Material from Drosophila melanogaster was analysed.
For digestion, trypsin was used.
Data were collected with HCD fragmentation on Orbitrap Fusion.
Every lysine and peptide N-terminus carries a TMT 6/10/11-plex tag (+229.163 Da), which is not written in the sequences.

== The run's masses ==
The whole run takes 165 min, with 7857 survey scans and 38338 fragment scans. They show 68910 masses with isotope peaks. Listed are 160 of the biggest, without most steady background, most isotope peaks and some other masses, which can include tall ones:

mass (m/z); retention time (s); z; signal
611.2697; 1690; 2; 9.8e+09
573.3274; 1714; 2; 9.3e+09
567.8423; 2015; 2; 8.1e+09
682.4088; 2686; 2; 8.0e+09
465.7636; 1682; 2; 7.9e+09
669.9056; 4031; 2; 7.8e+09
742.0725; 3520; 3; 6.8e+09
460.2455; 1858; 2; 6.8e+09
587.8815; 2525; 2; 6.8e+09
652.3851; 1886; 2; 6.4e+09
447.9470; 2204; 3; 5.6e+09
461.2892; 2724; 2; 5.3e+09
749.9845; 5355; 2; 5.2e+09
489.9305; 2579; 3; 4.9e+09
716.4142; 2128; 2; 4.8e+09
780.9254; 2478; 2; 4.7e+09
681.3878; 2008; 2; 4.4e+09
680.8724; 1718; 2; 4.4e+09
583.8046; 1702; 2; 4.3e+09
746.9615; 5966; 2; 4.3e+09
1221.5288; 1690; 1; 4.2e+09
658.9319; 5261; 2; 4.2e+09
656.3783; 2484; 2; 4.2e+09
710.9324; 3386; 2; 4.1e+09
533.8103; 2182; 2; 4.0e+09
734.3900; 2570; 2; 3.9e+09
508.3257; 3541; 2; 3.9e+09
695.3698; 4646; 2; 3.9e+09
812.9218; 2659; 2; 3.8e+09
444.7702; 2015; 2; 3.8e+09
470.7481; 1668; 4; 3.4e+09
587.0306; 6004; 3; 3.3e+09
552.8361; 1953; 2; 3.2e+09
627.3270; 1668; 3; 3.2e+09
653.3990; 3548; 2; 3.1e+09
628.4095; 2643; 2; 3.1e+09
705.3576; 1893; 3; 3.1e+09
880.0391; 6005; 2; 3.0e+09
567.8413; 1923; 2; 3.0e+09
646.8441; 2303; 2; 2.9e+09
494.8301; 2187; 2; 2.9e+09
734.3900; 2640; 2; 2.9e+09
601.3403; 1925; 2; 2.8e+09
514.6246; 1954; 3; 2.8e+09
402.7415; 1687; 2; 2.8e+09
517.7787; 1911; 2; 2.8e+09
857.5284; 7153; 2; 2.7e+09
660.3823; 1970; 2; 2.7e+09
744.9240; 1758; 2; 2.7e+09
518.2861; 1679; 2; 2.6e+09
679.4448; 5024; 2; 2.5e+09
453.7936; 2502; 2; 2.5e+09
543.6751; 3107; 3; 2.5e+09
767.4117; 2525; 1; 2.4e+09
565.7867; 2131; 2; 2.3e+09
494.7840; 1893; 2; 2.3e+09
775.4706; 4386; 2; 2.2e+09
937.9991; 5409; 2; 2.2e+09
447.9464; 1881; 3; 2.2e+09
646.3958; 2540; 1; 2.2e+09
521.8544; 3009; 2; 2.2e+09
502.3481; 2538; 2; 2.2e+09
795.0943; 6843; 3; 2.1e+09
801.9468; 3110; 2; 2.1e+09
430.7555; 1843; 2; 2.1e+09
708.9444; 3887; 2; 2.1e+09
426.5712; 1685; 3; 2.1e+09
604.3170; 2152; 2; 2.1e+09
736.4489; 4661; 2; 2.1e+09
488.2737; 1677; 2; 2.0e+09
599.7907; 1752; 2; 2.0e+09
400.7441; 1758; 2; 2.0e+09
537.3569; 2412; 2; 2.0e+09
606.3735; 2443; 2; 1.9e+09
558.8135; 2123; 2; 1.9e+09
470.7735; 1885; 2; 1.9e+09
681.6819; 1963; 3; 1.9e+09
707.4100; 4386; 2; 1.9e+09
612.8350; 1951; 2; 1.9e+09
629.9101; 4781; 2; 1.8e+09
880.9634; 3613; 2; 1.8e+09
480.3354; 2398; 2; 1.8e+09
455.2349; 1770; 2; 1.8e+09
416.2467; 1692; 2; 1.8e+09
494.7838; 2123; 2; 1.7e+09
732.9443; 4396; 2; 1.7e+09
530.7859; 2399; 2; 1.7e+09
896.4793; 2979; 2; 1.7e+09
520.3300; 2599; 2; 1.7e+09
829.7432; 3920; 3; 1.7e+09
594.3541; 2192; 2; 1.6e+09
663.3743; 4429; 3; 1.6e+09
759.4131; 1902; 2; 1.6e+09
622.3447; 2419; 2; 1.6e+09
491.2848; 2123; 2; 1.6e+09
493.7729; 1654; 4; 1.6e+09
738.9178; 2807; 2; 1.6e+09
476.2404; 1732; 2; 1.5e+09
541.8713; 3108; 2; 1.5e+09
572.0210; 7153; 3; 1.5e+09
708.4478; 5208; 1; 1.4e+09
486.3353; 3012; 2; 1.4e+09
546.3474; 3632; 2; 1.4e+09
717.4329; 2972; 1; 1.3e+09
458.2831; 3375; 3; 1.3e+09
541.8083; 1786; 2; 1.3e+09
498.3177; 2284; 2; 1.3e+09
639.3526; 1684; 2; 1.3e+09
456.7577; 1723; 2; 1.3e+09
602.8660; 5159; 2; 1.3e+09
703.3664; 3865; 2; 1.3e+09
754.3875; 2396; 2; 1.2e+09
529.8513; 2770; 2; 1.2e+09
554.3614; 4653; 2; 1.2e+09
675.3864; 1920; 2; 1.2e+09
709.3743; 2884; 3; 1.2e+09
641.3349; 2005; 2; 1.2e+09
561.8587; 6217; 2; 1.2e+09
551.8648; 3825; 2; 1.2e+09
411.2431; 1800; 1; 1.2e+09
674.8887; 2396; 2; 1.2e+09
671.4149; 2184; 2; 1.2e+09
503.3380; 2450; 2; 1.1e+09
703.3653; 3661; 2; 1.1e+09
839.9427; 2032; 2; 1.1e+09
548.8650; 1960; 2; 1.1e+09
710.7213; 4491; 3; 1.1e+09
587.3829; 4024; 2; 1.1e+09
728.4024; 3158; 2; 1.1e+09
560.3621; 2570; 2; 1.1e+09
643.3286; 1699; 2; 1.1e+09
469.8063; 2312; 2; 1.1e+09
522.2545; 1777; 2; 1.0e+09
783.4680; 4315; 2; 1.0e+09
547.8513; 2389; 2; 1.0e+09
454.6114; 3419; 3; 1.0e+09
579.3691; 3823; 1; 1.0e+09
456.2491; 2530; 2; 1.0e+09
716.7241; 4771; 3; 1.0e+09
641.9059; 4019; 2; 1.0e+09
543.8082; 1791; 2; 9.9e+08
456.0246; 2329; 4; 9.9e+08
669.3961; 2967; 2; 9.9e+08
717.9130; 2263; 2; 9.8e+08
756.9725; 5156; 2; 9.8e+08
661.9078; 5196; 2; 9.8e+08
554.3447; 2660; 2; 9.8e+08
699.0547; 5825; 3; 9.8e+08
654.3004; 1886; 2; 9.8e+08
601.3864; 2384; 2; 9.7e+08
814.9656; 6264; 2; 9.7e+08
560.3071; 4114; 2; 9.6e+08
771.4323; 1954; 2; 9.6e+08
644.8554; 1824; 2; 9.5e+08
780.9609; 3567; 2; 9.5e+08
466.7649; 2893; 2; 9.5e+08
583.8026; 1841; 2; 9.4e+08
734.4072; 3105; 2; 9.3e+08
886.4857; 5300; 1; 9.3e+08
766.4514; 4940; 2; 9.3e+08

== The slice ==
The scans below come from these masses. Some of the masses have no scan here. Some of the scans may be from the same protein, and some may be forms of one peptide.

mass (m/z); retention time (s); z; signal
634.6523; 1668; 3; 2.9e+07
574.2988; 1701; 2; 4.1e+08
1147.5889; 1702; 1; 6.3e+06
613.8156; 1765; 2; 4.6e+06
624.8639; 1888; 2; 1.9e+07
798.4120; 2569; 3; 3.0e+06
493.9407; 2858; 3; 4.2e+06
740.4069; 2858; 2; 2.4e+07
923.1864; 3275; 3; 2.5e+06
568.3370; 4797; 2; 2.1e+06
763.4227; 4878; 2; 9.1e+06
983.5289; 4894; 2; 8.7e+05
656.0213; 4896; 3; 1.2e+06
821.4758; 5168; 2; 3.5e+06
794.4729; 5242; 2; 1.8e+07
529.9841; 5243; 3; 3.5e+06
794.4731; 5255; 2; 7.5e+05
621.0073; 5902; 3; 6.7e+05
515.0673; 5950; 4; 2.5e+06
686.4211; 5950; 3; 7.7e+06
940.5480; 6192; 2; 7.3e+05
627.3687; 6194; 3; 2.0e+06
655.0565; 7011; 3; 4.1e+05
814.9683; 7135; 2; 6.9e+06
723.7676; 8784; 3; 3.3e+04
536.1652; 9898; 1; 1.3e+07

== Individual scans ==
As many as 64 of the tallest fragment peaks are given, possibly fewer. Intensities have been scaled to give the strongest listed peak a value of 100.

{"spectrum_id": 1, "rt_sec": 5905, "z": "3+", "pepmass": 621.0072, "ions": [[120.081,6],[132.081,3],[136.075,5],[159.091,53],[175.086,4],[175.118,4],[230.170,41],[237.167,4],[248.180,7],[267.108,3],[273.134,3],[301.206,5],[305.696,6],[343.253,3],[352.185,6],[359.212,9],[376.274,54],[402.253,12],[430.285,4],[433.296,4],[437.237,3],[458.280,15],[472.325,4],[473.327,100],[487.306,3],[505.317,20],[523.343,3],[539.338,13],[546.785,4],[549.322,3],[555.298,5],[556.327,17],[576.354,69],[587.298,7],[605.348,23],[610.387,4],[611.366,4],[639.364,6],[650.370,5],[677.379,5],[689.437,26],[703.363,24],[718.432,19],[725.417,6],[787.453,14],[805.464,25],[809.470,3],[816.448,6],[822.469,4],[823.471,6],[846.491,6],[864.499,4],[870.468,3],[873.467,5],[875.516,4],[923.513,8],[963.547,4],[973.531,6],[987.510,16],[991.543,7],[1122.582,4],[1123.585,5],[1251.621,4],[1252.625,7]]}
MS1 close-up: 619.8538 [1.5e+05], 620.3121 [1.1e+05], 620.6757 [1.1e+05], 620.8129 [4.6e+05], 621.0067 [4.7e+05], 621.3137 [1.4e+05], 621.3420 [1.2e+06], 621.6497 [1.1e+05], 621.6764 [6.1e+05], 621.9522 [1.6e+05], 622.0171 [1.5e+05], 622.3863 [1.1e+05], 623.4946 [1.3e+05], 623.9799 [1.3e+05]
Proposed sequence: EVFISWMEHPK 0.99
From: Alpha-L-iduronidase (Idua, Q9VKJ8)
Ion assignments: 473.33 = y2, 376.27 = y1, 159.09 = W immonium, 230.17 = cleaved tag, 805.46 = b5, 605.35 = b3, 718.43 = b4, 458.28 = b2, 787.45 = b5-H2O, 359.21 = b1, 991.54 = b6, 973.53 = b6-H2O, 305.70 = y3 2+, 120.08 = F immonium, 1123.59 = b7 isotope, 1122.58 = b7, 610.39 = y3, 237.17 = y2 2+, 963.55 = a6, 1251.62 = b8, 430.29 = a2, 267.11 = int. EH, 870.47 = y5
Probable co-eluting peptide: ATPGM[Oxidation]LGNWIAEK (3+), giving 402.25 = b2, 505.32 = y2, 556.33 = b4, 576.35 = y3, 689.44 = y4, 703.36 = b5, 816.45 = b6, 873.47 = b7, 875.52 = y5, 987.51 = b8

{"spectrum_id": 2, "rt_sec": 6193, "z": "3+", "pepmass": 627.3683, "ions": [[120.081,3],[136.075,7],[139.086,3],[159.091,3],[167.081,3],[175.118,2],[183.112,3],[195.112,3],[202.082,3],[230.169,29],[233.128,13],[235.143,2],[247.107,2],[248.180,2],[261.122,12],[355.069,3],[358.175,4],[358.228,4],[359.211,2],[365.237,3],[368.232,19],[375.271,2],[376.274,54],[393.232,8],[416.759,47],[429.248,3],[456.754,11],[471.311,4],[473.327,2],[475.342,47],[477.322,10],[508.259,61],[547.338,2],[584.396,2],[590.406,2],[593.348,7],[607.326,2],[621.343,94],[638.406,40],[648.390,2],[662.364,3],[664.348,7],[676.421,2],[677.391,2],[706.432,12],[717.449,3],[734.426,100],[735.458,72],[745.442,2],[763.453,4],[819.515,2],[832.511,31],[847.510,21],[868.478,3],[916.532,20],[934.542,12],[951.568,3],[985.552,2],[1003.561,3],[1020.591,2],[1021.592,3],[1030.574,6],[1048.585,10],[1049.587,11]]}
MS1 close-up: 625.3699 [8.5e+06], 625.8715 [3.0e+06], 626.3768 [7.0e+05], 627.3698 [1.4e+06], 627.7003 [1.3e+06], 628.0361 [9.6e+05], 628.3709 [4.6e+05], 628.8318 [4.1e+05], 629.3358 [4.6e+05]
Proposed sequence: YDLIISNPPYVK 0.99
From: peptide chain release factor N(5)-glutamine methyltransferase (HemK1, Q95R65)
Ion assignments: 734.43 = b4, 621.34 = b3, 735.46 = y4, 508.26 = b2, 376.27 = y1, 416.76 = y5 2+, 475.34 = y2, 638.41 = y3, 832.51 = y5, 230.17 = cleaved tag, 847.51 = b5, 916.53 = b6-H2O, 368.23 = y4 2+, 233.13 = int. PY-CO, 706.43 = a4, 934.54 = b6, 261.12 = int. PY, 1049.59 = b7 isotope, 1048.59 = b7, 393.23 = b1, 593.35 = a3, 136.08 = Y immonium, 1030.57 = b7-H2O, 358.18 = int. PPY, 202.08 = int. SN, 1021.59 = a7 isotope, 717.45 = y4-H2O, 365.24 = a1, 195.11 = int. PP, 1020.59 = a7, 819.52 = a5

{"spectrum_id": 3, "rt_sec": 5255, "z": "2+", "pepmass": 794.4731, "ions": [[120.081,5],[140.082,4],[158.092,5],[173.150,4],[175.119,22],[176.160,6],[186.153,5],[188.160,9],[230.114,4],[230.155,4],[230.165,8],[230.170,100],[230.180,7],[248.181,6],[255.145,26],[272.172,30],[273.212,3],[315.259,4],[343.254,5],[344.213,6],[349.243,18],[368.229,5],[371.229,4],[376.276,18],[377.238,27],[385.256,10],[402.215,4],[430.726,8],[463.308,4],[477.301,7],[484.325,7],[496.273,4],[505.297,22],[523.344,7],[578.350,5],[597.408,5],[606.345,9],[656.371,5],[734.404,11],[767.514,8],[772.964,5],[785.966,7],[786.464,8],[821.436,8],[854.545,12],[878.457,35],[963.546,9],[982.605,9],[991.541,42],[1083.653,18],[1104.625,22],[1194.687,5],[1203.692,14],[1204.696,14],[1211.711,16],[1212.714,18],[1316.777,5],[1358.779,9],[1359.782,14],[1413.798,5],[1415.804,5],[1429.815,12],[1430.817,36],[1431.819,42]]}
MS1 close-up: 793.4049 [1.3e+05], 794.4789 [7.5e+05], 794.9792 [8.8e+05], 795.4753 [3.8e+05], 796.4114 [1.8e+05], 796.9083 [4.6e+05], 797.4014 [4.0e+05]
Proposed sequence: FQTQSGIIVIPR 0.99
From: FI19917p1 (Ar7, Q9VTL0)
Ion assignments: 230.17 = cleaved tag, 991.54 = b7, 878.46 = b6, 272.17 = y2, 377.24 = b1, 255.15 = y2-NH3, 505.30 = b2, 1104.63 = b8, 175.12 = y1, 1212.71 = y11 isotope, 349.24 = a1, 1083.65 = y10, 1211.71 = y11, 1204.70 = b9 isotope, 1203.69 = b9, 854.55 = y8, 734.40 = b4, 385.26 = y3, 606.35 = b3, 982.61 = y9, 963.55 = a7, 786.46 = p-NH3 2+ isotope, 821.44 = b5, 767.51 = y7, 785.97 = p-NH3 2+, 477.30 = a2, 484.33 = y4, 597.41 = y5, 1194.69 = y11-NH3, 120.08 = F immonium, 1316.78 = b10, 158.09 = y1-NH3, 578.35 = a3, 368.23 = y3-NH3, 230.11 = int. QT, 371.23 = int. SGII

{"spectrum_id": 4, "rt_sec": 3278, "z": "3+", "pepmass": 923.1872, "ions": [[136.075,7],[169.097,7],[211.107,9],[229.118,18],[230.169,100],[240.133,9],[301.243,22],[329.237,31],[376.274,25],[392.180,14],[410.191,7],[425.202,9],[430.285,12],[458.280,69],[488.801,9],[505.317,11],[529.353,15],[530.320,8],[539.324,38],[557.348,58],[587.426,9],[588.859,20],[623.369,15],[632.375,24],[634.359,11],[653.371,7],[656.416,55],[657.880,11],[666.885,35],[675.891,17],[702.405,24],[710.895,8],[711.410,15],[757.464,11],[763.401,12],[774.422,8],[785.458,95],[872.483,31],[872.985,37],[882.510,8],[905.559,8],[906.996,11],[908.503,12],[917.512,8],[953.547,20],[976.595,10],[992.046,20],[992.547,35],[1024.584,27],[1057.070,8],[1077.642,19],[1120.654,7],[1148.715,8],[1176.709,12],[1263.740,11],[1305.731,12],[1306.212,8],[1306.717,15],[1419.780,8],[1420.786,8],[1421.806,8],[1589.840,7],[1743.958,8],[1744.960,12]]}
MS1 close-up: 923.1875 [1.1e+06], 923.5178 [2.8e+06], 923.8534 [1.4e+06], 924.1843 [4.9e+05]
Proposed sequence: VEVVEPAAPVQNGQKEEEK 0.99
From: GH10642p (hebe, Q7K568)
Ion assignments: 230.17 = cleaved tag, 785.46 = b5, 458.28 = b2, 557.35 = b3, 656.42 = b4, 872.99 = y11 2+ isotope, 992.55 = y14 2+ isotope, 872.48 = y11 2+, 329.24 = b1, 1024.58 = b8, 376.27 = y1, 301.24 = a1, 953.55 = b7, 992.05 = y14 2+, 229.12 = int. EV, 529.35 = a3, 430.29 = a2, 1744.96 = y11 isotope, 763.40 = y4, 1305.73 = y7, 505.32 = y2, 634.36 = y3, 757.46 = a5, 240.13 = int. PAA, 211.11 = int. EV-H2O, 1420.79 = y8 isotope, 1743.96 = y11, 1419.78 = y8, 882.51 = b6, 917.51 = p-NH3 3+, 774.42 = y9 2+, 1120.65 = y5, 653.37 = y7 2+, 169.10 = int. PA

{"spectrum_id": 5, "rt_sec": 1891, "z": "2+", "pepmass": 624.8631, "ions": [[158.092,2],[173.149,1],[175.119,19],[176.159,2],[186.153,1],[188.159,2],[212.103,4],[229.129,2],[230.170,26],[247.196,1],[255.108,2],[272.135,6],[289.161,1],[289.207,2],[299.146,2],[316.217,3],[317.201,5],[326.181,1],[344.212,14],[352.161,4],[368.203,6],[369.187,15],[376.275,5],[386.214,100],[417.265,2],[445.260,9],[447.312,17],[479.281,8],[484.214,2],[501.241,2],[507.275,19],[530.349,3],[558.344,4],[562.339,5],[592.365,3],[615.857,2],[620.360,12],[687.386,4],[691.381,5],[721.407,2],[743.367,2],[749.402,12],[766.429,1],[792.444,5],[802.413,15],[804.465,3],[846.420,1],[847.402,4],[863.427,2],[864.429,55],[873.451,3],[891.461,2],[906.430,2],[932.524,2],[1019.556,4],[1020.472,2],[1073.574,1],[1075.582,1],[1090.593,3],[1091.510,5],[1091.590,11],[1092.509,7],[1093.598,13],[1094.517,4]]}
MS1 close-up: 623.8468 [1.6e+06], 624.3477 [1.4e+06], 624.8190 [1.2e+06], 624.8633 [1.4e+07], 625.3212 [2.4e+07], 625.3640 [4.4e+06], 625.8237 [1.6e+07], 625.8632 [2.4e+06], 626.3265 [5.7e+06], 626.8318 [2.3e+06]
Proposed sequence: NITEDAK 0.40 or NITDEAK 0.30 or NTIDEAK 0.05
These differ by one swap of neighbours.
Ion assignments (best match): 230.17 = cleaved tag, 447.31 = y2, 802.41 = b5, 344.21 = b1, 691.38 = y4, 562.34 = y3, 376.28 = y1, 687.39 = b4, 558.34 = b3, 316.22 = a1, 530.35 = a3, 873.45 = b6, 615.86 = p-H2O 2+

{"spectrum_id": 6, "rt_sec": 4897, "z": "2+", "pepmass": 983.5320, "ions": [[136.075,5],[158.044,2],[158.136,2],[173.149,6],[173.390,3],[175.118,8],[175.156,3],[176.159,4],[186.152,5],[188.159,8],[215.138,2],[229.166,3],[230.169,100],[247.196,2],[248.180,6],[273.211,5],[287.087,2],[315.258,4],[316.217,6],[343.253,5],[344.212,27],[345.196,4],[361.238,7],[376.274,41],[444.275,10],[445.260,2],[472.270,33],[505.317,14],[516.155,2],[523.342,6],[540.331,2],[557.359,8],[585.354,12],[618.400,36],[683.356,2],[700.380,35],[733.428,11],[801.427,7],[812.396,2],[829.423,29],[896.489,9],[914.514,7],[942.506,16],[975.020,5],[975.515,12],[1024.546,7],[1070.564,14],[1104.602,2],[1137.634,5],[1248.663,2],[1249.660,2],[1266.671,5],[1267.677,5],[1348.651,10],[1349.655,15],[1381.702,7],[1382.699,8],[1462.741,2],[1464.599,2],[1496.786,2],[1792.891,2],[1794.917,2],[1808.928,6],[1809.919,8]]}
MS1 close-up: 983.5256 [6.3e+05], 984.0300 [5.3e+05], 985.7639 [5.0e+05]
Proposed sequence: NQIDELQYDLEK 0.99
From: E3 ubiquitin-protein ligase Bre1 (Bre1, Q9VRP9)
Ion assignments: 230.17 = cleaved tag, 376.27 = y1, 618.40 = y3, 700.38 = b4, 472.27 = b2, 829.42 = b5, 344.21 = b1, 942.51 = b6, 1349.66 = b9 isotope, 1070.56 = b7, 505.32 = y2, 585.35 = b3, 733.43 = y4, 444.28 = a2, 1348.65 = b9, 896.49 = y5, 557.36 = a3, 1382.70 = y9 isotope, 1024.55 = y6, 801.43 = a5, 1381.70 = y9, 914.51 = a6, 316.22 = a1, 1137.63 = y7, 1267.68 = y8 isotope, 1266.67 = y8, 975.02 = p-NH3 2+, 136.08 = Y immonium, 683.36 = b4-NH3, 1249.66 = y8-H2O isotope, 1248.66 = y8-H2O, 812.40 = b5-NH3

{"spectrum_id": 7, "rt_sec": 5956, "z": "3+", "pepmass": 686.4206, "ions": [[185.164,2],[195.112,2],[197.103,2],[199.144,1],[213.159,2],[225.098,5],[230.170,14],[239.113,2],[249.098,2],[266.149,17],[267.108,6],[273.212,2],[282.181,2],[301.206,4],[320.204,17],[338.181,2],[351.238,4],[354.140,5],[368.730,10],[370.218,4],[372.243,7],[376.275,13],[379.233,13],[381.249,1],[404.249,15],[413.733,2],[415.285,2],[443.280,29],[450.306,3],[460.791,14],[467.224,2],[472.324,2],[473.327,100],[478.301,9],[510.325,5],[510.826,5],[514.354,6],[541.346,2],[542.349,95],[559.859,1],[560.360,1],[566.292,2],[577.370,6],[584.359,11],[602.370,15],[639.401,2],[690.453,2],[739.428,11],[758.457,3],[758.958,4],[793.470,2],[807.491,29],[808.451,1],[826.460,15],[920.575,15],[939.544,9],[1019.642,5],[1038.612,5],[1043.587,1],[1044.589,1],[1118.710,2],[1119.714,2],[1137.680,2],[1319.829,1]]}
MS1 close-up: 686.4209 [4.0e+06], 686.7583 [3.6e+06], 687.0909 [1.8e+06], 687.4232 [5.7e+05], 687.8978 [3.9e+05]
Proposed sequence: AAAVPPALVVLSHEPK 0.99
From: Granny smith, isoform F (grsm, A0A0C4FEI8)
Ion assignments: 473.33 = y2, 542.35 = b4, 807.49 = b7, 443.28 = b3, 266.15 = int. PPA, 602.37 = y3, 826.46 = y5, 920.58 = b8, 230.17 = cleaved tag, 379.23 = int. PPAL, 376.28 = y1, 584.36 = y3-H2O, 739.43 = y4, 939.54 = y6, 478.30 = int. PPALV, 372.24 = b2, 577.37 = int. PPALVV, 514.35 = a4, 267.11 = int. HE, 225.10 = int. SH, 354.14 = int. SHE, 1019.64 = b9, 1038.61 = y7, 758.96 = y12 2+ isotope, 370.22 = y4 2+, 301.21 = b1, 758.46 = y12 2+, 239.11 = int. HE-CO, 413.73 = y5 2+, 415.29 = a3, 338.18 = int. LSH, 467.22 = int. LSHE, 1119.71 = b10 isotope, 1118.71 = b10, 213.16 = int. LV, 639.40 = b5, 195.11 = int. PP, 197.10 = int. SH-CO, 282.18 = int. PAL, 249.10 = int. HE-H2O, 1137.68 = y8, 273.21 = a1, 185.16 = int. LV-CO, 808.45 = y5-H2O, 199.14 = int. VV, 381.25 = int. PALV

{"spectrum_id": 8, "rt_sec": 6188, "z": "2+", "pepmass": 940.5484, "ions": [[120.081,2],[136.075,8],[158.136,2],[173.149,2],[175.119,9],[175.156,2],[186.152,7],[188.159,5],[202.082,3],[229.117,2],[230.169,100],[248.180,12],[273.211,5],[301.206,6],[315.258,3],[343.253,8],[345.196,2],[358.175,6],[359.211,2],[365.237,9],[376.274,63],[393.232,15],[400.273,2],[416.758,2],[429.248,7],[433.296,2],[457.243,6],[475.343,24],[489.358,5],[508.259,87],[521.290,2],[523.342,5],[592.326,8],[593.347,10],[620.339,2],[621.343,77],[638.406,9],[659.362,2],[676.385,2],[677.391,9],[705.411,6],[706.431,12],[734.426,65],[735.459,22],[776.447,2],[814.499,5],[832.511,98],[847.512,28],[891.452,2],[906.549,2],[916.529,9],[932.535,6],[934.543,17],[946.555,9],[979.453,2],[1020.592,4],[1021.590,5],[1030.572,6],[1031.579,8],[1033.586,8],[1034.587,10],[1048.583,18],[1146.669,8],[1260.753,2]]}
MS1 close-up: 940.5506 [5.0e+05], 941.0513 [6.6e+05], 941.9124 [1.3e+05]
Same neutral mass as scan 2, in a different charge state and at about the same time. Shared peaks include that scan's b5, b6, b7, y1, y2, y3, y4 and y5.
Proposed sequence: YDLIISNPPYVK 0.99
From: peptide chain release factor N(5)-glutamine methyltransferase (HemK1, Q95R65)
Ion assignments: 230.17 = cleaved tag, 832.51 = y5, 508.26 = b2, 621.34 = b3, 734.43 = b4, 376.27 = y1, 847.51 = b5, 475.34 = y2, 735.46 = y4, 1048.58 = b7, 934.54 = b6, 393.23 = b1, 706.43 = a4, 593.35 = a3, 1034.59 = y7 isotope, 946.56 = y6, 365.24 = a1, 638.41 = y3, 916.53 = b6-H2O, 1033.59 = y7, 1031.58 = b7-H2O isotope, 1146.67 = y8, 136.08 = Y immonium, 1030.57 = b7-H2O, 457.24 = int. PPYV, 358.18 = int. PPY, 1021.59 = a7 isotope, 1020.59 = a7, 202.08 = int. SN, 906.55 = a6, 229.12 = int. DL

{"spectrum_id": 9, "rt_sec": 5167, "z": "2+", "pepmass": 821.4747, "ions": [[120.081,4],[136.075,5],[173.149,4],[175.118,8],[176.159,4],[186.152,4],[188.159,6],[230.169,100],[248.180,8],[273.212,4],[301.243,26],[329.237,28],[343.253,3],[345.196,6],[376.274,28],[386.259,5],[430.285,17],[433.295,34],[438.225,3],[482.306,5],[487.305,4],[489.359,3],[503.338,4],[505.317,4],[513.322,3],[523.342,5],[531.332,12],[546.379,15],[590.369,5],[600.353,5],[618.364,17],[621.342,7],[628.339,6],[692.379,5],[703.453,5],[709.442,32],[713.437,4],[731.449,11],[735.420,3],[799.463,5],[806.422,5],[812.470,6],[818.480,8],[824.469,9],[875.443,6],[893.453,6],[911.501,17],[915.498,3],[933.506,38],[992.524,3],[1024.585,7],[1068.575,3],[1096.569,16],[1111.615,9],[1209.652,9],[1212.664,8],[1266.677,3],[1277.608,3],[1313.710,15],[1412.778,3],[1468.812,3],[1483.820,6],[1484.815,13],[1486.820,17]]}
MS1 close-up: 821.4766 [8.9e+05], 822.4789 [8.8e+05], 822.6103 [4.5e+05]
Proposed sequence: VTTSLSDYLGK 0.99
From: RE27477p (Dmel\CG13295, Q9VRT6)
Ion assignments: 230.17 = cleaved tag, 933.51 = b7, 433.30 = y2, 709.44 = y4, 329.24 = b1, 376.27 = y1, 301.24 = a1, 911.50 = y6, 430.29 = b2, 618.36 = b4, 1096.57 = b8, 1313.71 = y10, 546.38 = y3, 531.33 = b3, 731.45 = b5, 824.47 = y5, 1111.62 = y8, 1209.65 = b9, 1212.66 = y9, 818.48 = b6, 1024.59 = y7, 812.47 = p-H2O 2+, 136.08 = Y immonium, 600.35 = b4-H2O, 703.45 = a5, 590.37 = a4, 713.44 = b5-H2O, 503.34 = a3, 1068.58 = a8, 1266.68 = b10, 915.50 = b7-H2O, 513.32 = b3-H2O

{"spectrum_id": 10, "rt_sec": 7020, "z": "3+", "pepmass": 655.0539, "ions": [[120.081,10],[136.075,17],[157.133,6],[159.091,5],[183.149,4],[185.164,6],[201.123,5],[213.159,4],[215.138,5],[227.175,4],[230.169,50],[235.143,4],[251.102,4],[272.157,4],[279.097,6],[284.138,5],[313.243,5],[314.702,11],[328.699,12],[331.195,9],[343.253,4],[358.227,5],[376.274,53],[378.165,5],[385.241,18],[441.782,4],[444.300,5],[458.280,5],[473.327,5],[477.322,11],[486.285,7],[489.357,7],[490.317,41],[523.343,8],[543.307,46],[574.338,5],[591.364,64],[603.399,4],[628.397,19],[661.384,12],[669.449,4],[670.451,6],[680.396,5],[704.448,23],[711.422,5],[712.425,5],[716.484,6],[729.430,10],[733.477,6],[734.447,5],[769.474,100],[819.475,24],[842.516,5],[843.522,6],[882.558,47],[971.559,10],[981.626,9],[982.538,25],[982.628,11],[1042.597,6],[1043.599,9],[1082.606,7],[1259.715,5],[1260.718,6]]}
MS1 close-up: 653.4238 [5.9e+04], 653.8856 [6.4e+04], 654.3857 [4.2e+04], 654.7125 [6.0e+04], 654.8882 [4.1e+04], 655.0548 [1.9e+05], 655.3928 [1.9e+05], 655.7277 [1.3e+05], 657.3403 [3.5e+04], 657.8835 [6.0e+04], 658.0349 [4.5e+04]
Proposed sequence: GAQGIILVYDITNK 0.90
From: RE54550p (Rab40, Q8IR80)
Ion assignments: 769.47 = b6, 591.36 = y3, 376.27 = y1, 230.17 = cleaved tag, 882.56 = b7, 543.31 = b4, 490.32 = y2, 982.54 = y6, 819.48 = y5, 704.45 = y4, 136.08 = Y immonium, 981.63 = b8, 486.29 = b3, 1260.72 = b10 isotope, 279.10 = int. YD, 185.16 = int. LV-CO, 215.14 = int. IT, 358.23 = b2, 1259.72 = b10, 574.34 = y3-NH3, 378.17 = int. VYD, 213.16 = int. LV, 227.18 = int. II, 251.10 = int. YD-CO

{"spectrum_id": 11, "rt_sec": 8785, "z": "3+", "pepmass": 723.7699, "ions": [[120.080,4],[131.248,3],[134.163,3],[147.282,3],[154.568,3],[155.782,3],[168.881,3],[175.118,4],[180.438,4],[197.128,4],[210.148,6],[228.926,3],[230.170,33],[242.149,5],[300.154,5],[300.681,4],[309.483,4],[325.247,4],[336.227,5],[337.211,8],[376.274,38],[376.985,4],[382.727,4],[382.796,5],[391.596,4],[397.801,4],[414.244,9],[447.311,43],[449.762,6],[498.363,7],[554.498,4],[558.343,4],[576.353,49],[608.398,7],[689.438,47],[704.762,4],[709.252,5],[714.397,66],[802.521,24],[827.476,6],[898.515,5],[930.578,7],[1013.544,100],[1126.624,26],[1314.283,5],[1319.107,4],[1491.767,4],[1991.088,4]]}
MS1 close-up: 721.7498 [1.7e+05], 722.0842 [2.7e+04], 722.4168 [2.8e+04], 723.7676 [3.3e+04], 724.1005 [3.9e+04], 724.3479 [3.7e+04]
Proposed sequence: LGEANIADIIQLLEAK 0.99
From: LD47970p (anon-WO0172774.58, Q9VTZ7)
Ion assignments: 1013.54 = b8, 714.40 = b5, 576.35 = y3, 689.44 = y4, 447.31 = y2, 376.27 = y1, 230.17 = cleaved tag, 1126.62 = b9, 802.52 = y5, 930.58 = y6, 827.48 = b6, 898.52 = b7, 242.15 = int. IQ, 300.15 = int. IAD, 558.34 = y3-H2O

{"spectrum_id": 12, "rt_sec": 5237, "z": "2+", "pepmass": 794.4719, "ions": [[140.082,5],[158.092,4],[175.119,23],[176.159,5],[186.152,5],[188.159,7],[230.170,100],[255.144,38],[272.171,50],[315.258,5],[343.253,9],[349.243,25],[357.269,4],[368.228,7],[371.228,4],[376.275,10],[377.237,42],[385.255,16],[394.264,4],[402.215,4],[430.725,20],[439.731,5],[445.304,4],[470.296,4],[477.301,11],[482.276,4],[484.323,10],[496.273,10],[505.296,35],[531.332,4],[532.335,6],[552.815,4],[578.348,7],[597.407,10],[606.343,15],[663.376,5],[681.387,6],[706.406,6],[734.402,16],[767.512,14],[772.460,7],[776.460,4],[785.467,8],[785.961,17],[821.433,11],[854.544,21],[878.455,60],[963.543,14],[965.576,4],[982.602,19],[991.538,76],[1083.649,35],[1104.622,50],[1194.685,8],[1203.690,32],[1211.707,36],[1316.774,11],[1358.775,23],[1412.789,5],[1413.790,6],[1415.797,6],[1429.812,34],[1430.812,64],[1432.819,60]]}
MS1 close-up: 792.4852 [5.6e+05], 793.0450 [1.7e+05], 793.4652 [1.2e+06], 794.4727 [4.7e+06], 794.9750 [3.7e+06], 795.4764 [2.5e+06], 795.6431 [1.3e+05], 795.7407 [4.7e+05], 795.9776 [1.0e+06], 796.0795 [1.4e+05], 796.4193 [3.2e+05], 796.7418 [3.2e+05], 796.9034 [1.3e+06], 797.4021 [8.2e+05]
Same precursor as scan 3 and at about the same time. The peaks in common include scan 3's y3, y4, y5, y7, y8, y9, y10 and y11.
Proposed sequence: FQTQSGIIVIPR 0.99
From: FI19917p1 (Ar7, Q9VTL0)
Ion assignments: 230.17 = cleaved tag, 991.54 = b7, 878.46 = b6, 272.17 = y2, 1104.62 = b8, 377.24 = b1, 255.14 = y2-NH3, 1211.71 = y11, 1083.65 = y10, 505.30 = b2, 1203.69 = b9, 349.24 = a1, 175.12 = y1, 854.54 = y8, 982.60 = y9, 785.96 = p-NH3 2+, 734.40 = b4, 385.26 = y3, 606.34 = b3, 963.54 = a7, 767.51 = y7, 1316.77 = b10, 821.43 = b5, 477.30 = a2, 484.32 = y4, 597.41 = y5, 785.47 = p-H2O 2+, 1194.69 = y11-NH3, 578.35 = a3, 368.23 = y3-NH3, 706.41 = a4, 965.58 = y9-NH3, 158.09 = y1-NH3, 371.23 = int. SGII

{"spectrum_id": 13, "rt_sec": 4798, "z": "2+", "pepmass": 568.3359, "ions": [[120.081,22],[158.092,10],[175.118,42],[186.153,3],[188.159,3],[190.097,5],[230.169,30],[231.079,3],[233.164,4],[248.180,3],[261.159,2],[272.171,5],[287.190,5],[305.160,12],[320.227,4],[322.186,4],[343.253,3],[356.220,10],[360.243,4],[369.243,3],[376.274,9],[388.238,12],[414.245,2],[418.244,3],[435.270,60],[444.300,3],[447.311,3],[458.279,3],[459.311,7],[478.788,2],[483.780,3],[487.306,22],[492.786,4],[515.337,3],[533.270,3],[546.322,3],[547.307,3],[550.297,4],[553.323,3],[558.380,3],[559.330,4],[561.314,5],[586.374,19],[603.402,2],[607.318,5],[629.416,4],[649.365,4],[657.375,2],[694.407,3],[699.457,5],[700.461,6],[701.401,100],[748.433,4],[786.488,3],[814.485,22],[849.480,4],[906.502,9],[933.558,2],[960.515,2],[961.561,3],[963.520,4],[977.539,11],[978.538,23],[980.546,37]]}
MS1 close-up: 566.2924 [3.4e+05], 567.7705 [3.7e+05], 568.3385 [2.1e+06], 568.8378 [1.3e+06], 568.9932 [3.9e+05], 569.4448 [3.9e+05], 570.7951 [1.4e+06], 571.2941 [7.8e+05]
Proposed sequence: GTVVDLFR 0.99
From: GH28654p (CG8654-RA, Q7K3M6)
Ion assignments: 701.40 = b5, 435.27 = y3, 175.12 = y1, 230.17 = cleaved tag, 814.49 = b6, 487.31 = b3, 120.08 = F immonium, 586.37 = b4, 305.16 = y2-NH3, 388.24 = b2, 158.09 = y1-NH3, 459.31 = a3, 287.19 = b1, 559.33 = p-H2O 2+, 550.30 = y4, 322.19 = y2, 748.43 = y6, 233.16 = int. LF-CO, 849.48 = y7, 649.37 = y5, 360.24 = a2, 961.56 = b7, 558.38 = a4, 786.49 = a6, 418.24 = y3-NH3, 533.27 = y4-NH3, 261.16 = int. LF, 933.56 = a7

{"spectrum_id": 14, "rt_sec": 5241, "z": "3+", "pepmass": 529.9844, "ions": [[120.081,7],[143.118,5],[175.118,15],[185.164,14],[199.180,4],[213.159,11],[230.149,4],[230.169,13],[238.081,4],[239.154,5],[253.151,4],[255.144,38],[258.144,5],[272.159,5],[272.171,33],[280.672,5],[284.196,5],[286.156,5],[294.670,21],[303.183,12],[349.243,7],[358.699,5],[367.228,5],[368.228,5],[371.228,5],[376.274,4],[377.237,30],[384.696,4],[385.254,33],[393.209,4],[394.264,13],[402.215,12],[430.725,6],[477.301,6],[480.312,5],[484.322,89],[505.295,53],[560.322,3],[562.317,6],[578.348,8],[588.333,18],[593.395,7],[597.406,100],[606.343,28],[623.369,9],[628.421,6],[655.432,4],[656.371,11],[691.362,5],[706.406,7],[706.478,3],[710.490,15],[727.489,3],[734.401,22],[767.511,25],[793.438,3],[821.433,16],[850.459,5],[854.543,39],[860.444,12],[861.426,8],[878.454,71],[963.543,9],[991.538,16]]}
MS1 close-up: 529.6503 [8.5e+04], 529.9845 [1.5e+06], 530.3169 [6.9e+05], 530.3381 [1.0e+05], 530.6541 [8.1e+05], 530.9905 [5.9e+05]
Same neutral mass as scan 3, at another charge and at about the same time. Shared peaks include scan 3's b7, y1, y2, y3, y4, y5, y7 and y8.
Proposed sequence: FQTQSGIIVIPR 0.99
From: FI19917p1 (Ar7, Q9VTL0)
Ion assignments: 597.41 = y5, 484.32 = y4, 878.45 = b6, 505.30 = b2, 854.54 = y8, 255.14 = y2-NH3, 272.17 = y2, 385.25 = y3, 377.24 = b1, 606.34 = b3, 767.51 = y7, 734.40 = b4, 588.33 = b3-H2O, 821.43 = b5, 991.54 = b7, 175.12 = y1, 710.49 = y6, 185.16 = int. IV-CO, 230.17 = cleaved tag, 860.44 = b6-H2O, 213.16 = int. IV, 963.54 = a7, 861.43 = b6-NH3, 578.35 = a3, 120.08 = F immonium, 706.41 = a4, 349.24 = a1, 477.30 = a2, 368.23 = y3-NH3, 850.46 = a6, 284.20 = int. GII, 371.23 = int. SGII, 258.14 = int. SGI, 793.44 = a5

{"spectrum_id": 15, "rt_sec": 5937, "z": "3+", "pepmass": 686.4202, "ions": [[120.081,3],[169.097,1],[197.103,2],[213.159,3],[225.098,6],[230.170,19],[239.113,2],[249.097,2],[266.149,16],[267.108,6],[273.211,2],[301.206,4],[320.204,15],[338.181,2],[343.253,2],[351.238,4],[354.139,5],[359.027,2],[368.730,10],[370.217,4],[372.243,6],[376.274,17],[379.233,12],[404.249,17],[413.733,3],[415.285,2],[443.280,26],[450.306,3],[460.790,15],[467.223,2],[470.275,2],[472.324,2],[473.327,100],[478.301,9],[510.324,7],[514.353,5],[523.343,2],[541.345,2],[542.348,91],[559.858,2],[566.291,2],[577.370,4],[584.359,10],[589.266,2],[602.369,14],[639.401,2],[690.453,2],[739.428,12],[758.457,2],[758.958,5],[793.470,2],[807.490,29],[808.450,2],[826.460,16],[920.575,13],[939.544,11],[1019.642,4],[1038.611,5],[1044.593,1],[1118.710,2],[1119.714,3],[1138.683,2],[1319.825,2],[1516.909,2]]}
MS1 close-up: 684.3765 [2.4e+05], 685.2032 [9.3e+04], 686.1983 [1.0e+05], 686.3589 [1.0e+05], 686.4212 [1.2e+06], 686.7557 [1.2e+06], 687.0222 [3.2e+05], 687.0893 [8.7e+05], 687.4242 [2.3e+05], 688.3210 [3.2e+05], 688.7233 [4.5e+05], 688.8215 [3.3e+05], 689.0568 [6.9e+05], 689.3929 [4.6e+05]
Same precursor as scan 7 and at about the same time. Recurring here: scan 7's y3, y4, y4 2+, y5, y5 2+, y6, y7 and y12 2+.
Proposed sequence: AAAVPPALVVLSHEPK 0.99
From: Granny smith, isoform F (grsm, A0A0C4FEI8)
Ion assignments: 473.33 = y2, 542.35 = b4, 807.49 = b7, 443.28 = b3, 230.17 = cleaved tag, 376.27 = y1, 826.46 = y5, 266.15 = int. PPA, 602.37 = y3, 920.58 = b8, 379.23 = int. PPAL, 739.43 = y4, 939.54 = y6, 584.36 = y3-H2O, 478.30 = int. PPALV, 225.10 = int. SH, 267.11 = int. HE, 372.24 = b2, 514.35 = a4, 1038.61 = y7, 354.14 = int. SHE, 370.22 = y4 2+, 577.37 = int. PPALVV, 1019.64 = b9, 301.21 = b1, 413.73 = y5 2+, 213.16 = int. LV, 758.46 = y12 2+, 239.11 = int. HE-CO, 470.28 = y6 2+, 273.21 = a1, 415.29 = a3, 249.10 = int. HE-H2O, 467.22 = int. LSHE, 1118.71 = b10, 338.18 = int. LSH, 639.40 = b5, 808.45 = y5-H2O, 197.10 = int. SH-CO, 169.10 = int. PA

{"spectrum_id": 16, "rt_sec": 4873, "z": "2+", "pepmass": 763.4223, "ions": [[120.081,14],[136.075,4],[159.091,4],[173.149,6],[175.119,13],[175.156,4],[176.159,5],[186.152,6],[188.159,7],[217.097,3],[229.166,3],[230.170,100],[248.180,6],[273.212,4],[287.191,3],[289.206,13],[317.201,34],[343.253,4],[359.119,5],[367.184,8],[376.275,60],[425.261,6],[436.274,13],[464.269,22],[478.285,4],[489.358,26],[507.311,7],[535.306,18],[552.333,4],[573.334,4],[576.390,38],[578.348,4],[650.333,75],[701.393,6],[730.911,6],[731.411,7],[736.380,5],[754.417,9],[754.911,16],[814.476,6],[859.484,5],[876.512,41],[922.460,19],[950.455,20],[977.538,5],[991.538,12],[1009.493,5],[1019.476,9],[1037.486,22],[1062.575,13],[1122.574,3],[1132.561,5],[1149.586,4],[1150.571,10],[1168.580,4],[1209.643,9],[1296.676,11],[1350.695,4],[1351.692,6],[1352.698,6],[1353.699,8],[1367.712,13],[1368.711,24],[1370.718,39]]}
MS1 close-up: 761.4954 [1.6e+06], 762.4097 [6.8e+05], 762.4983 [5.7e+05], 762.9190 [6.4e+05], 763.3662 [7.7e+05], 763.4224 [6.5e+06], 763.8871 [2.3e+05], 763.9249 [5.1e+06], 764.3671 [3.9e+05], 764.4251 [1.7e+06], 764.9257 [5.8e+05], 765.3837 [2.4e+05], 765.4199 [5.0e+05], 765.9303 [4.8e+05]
Proposed sequence: SFADNWSLK 0.99
From: IP02589p (CG31873, Q1WW96)
Ion assignments: 230.17 = cleaved tag, 650.33 = b4, 376.28 = y1, 876.51 = y5, 576.39 = y3, 317.20 = b1, 489.36 = y2, 464.27 = b2, 1037.49 = b7, 950.46 = b6, 922.46 = a6, 535.31 = b3, 754.91 = p-NH3 2+, 120.08 = F immonium, 436.27 = a2, 1062.58 = y7, 289.21 = a1, 991.54 = y6, 1150.57 = b8, 754.42 = p-H2O 2+, 1209.64 = y8, 1019.48 = b7-H2O, 507.31 = a3, 1009.49 = a7, 1132.56 = b8-H2O, 859.48 = y5-NH3, 159.09 = W immonium, 1122.57 = a8

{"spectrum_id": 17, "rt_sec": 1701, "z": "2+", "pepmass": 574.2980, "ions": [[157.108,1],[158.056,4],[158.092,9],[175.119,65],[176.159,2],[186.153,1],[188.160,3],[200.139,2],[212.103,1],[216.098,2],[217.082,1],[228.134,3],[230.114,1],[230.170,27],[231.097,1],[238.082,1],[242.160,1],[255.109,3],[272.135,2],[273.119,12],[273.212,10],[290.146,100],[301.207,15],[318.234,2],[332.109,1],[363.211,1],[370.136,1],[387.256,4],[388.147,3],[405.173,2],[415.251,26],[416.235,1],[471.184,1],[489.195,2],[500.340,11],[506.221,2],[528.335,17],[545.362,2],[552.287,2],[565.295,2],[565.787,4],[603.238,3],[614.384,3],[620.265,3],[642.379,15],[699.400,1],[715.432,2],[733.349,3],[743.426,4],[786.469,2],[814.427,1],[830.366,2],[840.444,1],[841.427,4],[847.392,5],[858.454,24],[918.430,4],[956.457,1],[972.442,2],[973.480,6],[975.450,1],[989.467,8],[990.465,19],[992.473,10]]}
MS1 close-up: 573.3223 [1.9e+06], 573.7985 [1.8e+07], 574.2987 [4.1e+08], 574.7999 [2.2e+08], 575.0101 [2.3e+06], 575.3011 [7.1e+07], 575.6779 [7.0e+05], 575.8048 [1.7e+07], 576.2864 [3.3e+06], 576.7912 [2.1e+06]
Proposed sequence: ANLNTDDR 0.99
From: Protein-L-isoaspartate(D-aspartate) O-methyltransferase (Pcmt, Q27869)
Ion assignments: 290.15 = y2, 175.12 = y1, 230.17 = cleaved tag, 415.25 = b2, 858.45 = b6, 528.34 = b3, 301.21 = b1, 642.38 = b4, 273.12 = y2-NH3, 500.34 = a3, 273.21 = a1, 158.09 = y1-NH3, 973.48 = b7, 847.39 = y7, 387.26 = a2, 743.43 = b5, 565.79 = p-NH3 2+, 841.43 = b6-NH3, 620.27 = y5, 388.15 = y3-NH3, 603.24 = y5-NH3, 733.35 = y6, 228.13 = int. NL, 614.38 = a4, 405.17 = y3, 715.43 = a5, 565.30 = p-H2O 2+, 506.22 = y4, 830.37 = y7-NH3, 272.14 = y2-H2O, 200.14 = int. NL-CO, 216.10 = int. NT, 489.20 = y4-NH3, 157.11 = y1-H2O, 956.46 = b7-NH3, 840.44 = b6-H2O, 217.08 = int. TD, 332.11 = int. TDD

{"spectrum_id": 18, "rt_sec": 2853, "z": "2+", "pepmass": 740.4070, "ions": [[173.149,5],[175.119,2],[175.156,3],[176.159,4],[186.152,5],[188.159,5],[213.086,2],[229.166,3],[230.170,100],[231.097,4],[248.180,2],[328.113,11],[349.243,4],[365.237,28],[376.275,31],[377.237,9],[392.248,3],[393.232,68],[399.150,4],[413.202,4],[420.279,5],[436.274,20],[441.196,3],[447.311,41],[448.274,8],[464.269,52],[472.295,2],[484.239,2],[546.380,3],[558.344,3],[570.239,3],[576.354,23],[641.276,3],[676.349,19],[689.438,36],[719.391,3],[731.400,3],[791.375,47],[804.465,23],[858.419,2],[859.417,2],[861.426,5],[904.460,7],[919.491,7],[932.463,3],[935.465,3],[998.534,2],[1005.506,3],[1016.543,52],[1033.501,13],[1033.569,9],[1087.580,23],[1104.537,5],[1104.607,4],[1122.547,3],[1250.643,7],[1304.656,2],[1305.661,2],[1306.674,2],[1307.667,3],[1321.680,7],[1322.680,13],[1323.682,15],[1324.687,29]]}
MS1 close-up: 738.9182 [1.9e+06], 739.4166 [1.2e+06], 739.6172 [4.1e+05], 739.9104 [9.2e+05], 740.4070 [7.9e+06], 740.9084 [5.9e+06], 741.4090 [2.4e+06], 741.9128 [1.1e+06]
Proposed sequence: YAPDDIEAK 0.99
From: long-chain-fatty-acid--CoA ligase (Acsl, A0A0B4KFE4)
Ion assignments: 230.17 = cleaved tag, 393.23 = b1, 1016.54 = y7, 464.27 = b2, 791.38 = b5, 447.31 = y2, 689.44 = y4, 376.28 = y1, 365.24 = a1, 804.47 = y5, 576.35 = y3, 1087.58 = y8, 436.27 = a2, 676.35 = b4, 1033.50 = b7, 328.11 = int. PDD, 904.46 = b6, 919.49 = y6, 1104.54 = b8, 399.15 = int. APDD, 570.24 = int. PDDIE, 641.28 = int. PDDIEA, 1005.51 = a7, 441.20 = int. PDDI, 731.40 = p-H2O 2+, 558.34 = y3-H2O, 998.53 = y7-H2O, 213.09 = int. PD

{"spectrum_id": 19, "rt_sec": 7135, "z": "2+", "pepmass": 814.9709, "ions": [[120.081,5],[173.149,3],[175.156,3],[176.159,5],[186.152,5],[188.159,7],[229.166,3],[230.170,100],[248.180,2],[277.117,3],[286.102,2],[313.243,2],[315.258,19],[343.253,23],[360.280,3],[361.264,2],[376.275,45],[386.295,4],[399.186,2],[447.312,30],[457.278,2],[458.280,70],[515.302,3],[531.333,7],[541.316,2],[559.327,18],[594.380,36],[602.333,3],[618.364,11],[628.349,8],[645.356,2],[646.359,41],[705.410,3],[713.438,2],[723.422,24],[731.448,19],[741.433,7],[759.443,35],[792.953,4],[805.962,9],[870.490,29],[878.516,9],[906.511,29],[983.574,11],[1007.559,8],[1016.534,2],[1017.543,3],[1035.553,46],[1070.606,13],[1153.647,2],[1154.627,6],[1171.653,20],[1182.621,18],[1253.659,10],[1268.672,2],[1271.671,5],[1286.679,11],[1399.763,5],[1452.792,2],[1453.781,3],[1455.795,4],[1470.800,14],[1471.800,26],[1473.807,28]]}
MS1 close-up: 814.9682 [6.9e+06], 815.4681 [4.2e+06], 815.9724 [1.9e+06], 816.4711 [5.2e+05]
Proposed sequence: LDTSLFEFAK 0.99
From: peptidylprolyl isomerase (Dmel\CG3511, Q960Q8)
Ion assignments: 230.17 = cleaved tag, 458.28 = b2, 1035.55 = b7, 376.28 = y1, 646.36 = b4, 594.38 = y3, 759.44 = b5, 447.31 = y2, 906.51 = b6, 870.49 = y5, 723.42 = y4, 343.25 = b1, 1171.65 = y8, 315.26 = a1, 731.45 = a5, 1182.62 = b8, 559.33 = b3, 1070.61 = y7, 1286.68 = y9, 983.57 = y6, 618.36 = a4, 1253.66 = b9, 878.52 = a6, 805.96 = p-H2O 2+, 628.35 = b4-H2O, 1007.56 = a7, 531.33 = a3, 741.43 = b5-H2O, 1154.63 = y8-NH3, 120.08 = F immonium, 277.12 = int. FE, 705.41 = y4-H2O, 1017.54 = b7-H2O, 1268.67 = y9-H2O, 1153.65 = y8-H2O, 541.32 = b3-H2O

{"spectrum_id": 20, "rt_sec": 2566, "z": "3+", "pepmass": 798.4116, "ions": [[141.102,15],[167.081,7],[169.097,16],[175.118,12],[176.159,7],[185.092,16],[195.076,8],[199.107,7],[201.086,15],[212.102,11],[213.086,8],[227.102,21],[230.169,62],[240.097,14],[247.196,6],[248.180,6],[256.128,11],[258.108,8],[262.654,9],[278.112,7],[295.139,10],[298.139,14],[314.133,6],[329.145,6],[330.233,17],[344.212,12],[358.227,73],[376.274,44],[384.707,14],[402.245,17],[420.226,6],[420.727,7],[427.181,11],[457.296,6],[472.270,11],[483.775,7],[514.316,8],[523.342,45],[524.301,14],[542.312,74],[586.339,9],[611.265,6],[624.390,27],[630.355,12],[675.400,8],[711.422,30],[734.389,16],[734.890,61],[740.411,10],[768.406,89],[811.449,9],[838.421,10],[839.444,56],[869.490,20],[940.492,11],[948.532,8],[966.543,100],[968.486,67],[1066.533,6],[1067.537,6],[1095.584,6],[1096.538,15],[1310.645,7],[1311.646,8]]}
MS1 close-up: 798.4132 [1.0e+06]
Proposed sequence: QPSPEAEQTTEPASSTFK 0.99
From: Elongator complex protein 5 (Elp5, Q24050)
Ion assignments: 966.54 = y7, 768.41 = b5, 542.31 = b3, 358.23 = b1, 968.49 = b7, 230.17 = cleaved tag, 839.44 = b6, 523.34 = y2, 376.27 = y1, 711.42 = y4, 624.39 = y3, 227.10 = int. PE, 869.49 = y6, 330.23 = a1, 185.09 = int. PS, 169.10 = int. PA, 1096.54 = b8, 201.09 = int. EA, 141.10 = int. PA-CO, 240.10 = int. EQ-H2O, 524.30 = b3-H2O, 298.14 = int. PEA, 940.49 = a7, 256.13 = int. PAS, 427.18 = int. PEAE, 740.41 = a5, 811.45 = a6, 258.11 = int. EQ, 514.32 = a3, 948.53 = y7-H2O, 199.11 = int. PE-CO, 167.08 = int. PS-H2O, 483.78 = y7 2+, 329.15 = int. AEQ, 314.13 = int. SPE, 611.27 = int. PSPEAE, 1095.58 = y8

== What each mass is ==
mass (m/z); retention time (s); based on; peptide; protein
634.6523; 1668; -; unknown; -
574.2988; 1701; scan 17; ANLNTDDR; Pcmt
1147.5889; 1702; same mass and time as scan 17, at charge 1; ANLNTDDR; Pcmt
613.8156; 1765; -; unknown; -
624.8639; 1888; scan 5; NITEDAK (only a guess); -
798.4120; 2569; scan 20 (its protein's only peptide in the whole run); QPSPEAEQTTEPASSTFK; Elp5 (rests on one peptide)
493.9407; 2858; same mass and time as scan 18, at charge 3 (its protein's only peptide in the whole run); YAPDDIEAK; Acsl (rests on one peptide)
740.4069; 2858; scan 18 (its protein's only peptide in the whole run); YAPDDIEAK; Acsl (rests on one peptide)
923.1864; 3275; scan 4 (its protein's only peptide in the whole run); VEVVEPAAPVQNGQKEEEK; hebe (rests on one peptide)
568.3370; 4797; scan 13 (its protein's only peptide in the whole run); GTVVDLFR; GH28654p (Q7K3M6) (rests on one peptide)
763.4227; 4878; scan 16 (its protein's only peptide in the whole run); SFADNWSLK; IP02589p (Q1WW96) (rests on one peptide)
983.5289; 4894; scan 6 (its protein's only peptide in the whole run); NQIDELQYDLEK; Bre1 (rests on one peptide)
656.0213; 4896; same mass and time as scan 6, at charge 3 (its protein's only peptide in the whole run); NQIDELQYDLEK; Bre1 (rests on one peptide)
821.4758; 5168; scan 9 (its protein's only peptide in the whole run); VTTSLSDYLGK; RE27477p (Q9VRT6) (rests on one peptide)
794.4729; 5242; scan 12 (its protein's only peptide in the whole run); FQTQSGIIVIPR; Ar7 (rests on one peptide)
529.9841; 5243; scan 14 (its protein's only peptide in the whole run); FQTQSGIIVIPR; Ar7 (rests on one peptide)
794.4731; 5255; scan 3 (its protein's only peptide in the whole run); FQTQSGIIVIPR; Ar7 (rests on one peptide)
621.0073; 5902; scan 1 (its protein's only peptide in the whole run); EVFISWMEHPK; Idua (rests on one peptide)
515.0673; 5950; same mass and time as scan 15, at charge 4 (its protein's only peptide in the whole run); AAAVPPALVVLSHEPK; grsm (rests on one peptide)
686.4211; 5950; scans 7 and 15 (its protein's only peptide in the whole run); AAAVPPALVVLSHEPK; grsm (rests on one peptide)
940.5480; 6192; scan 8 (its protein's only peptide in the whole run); YDLIISNPPYVK; HemK1 (rests on one peptide)
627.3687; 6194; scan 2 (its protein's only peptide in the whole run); YDLIISNPPYVK; HemK1 (rests on one peptide)
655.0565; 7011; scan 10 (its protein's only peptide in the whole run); GAQGIILVYDITNK; Rab40 (rests on one peptide)
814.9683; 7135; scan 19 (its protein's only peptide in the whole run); LDTSLFEFAK; peptidylprolyl isomerase (Q960Q8) (rests on one peptide)
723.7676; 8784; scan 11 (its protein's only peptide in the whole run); LGEANIADIIQLLEAK; LD47970p (Q9VTZ7) (rests on one peptide)
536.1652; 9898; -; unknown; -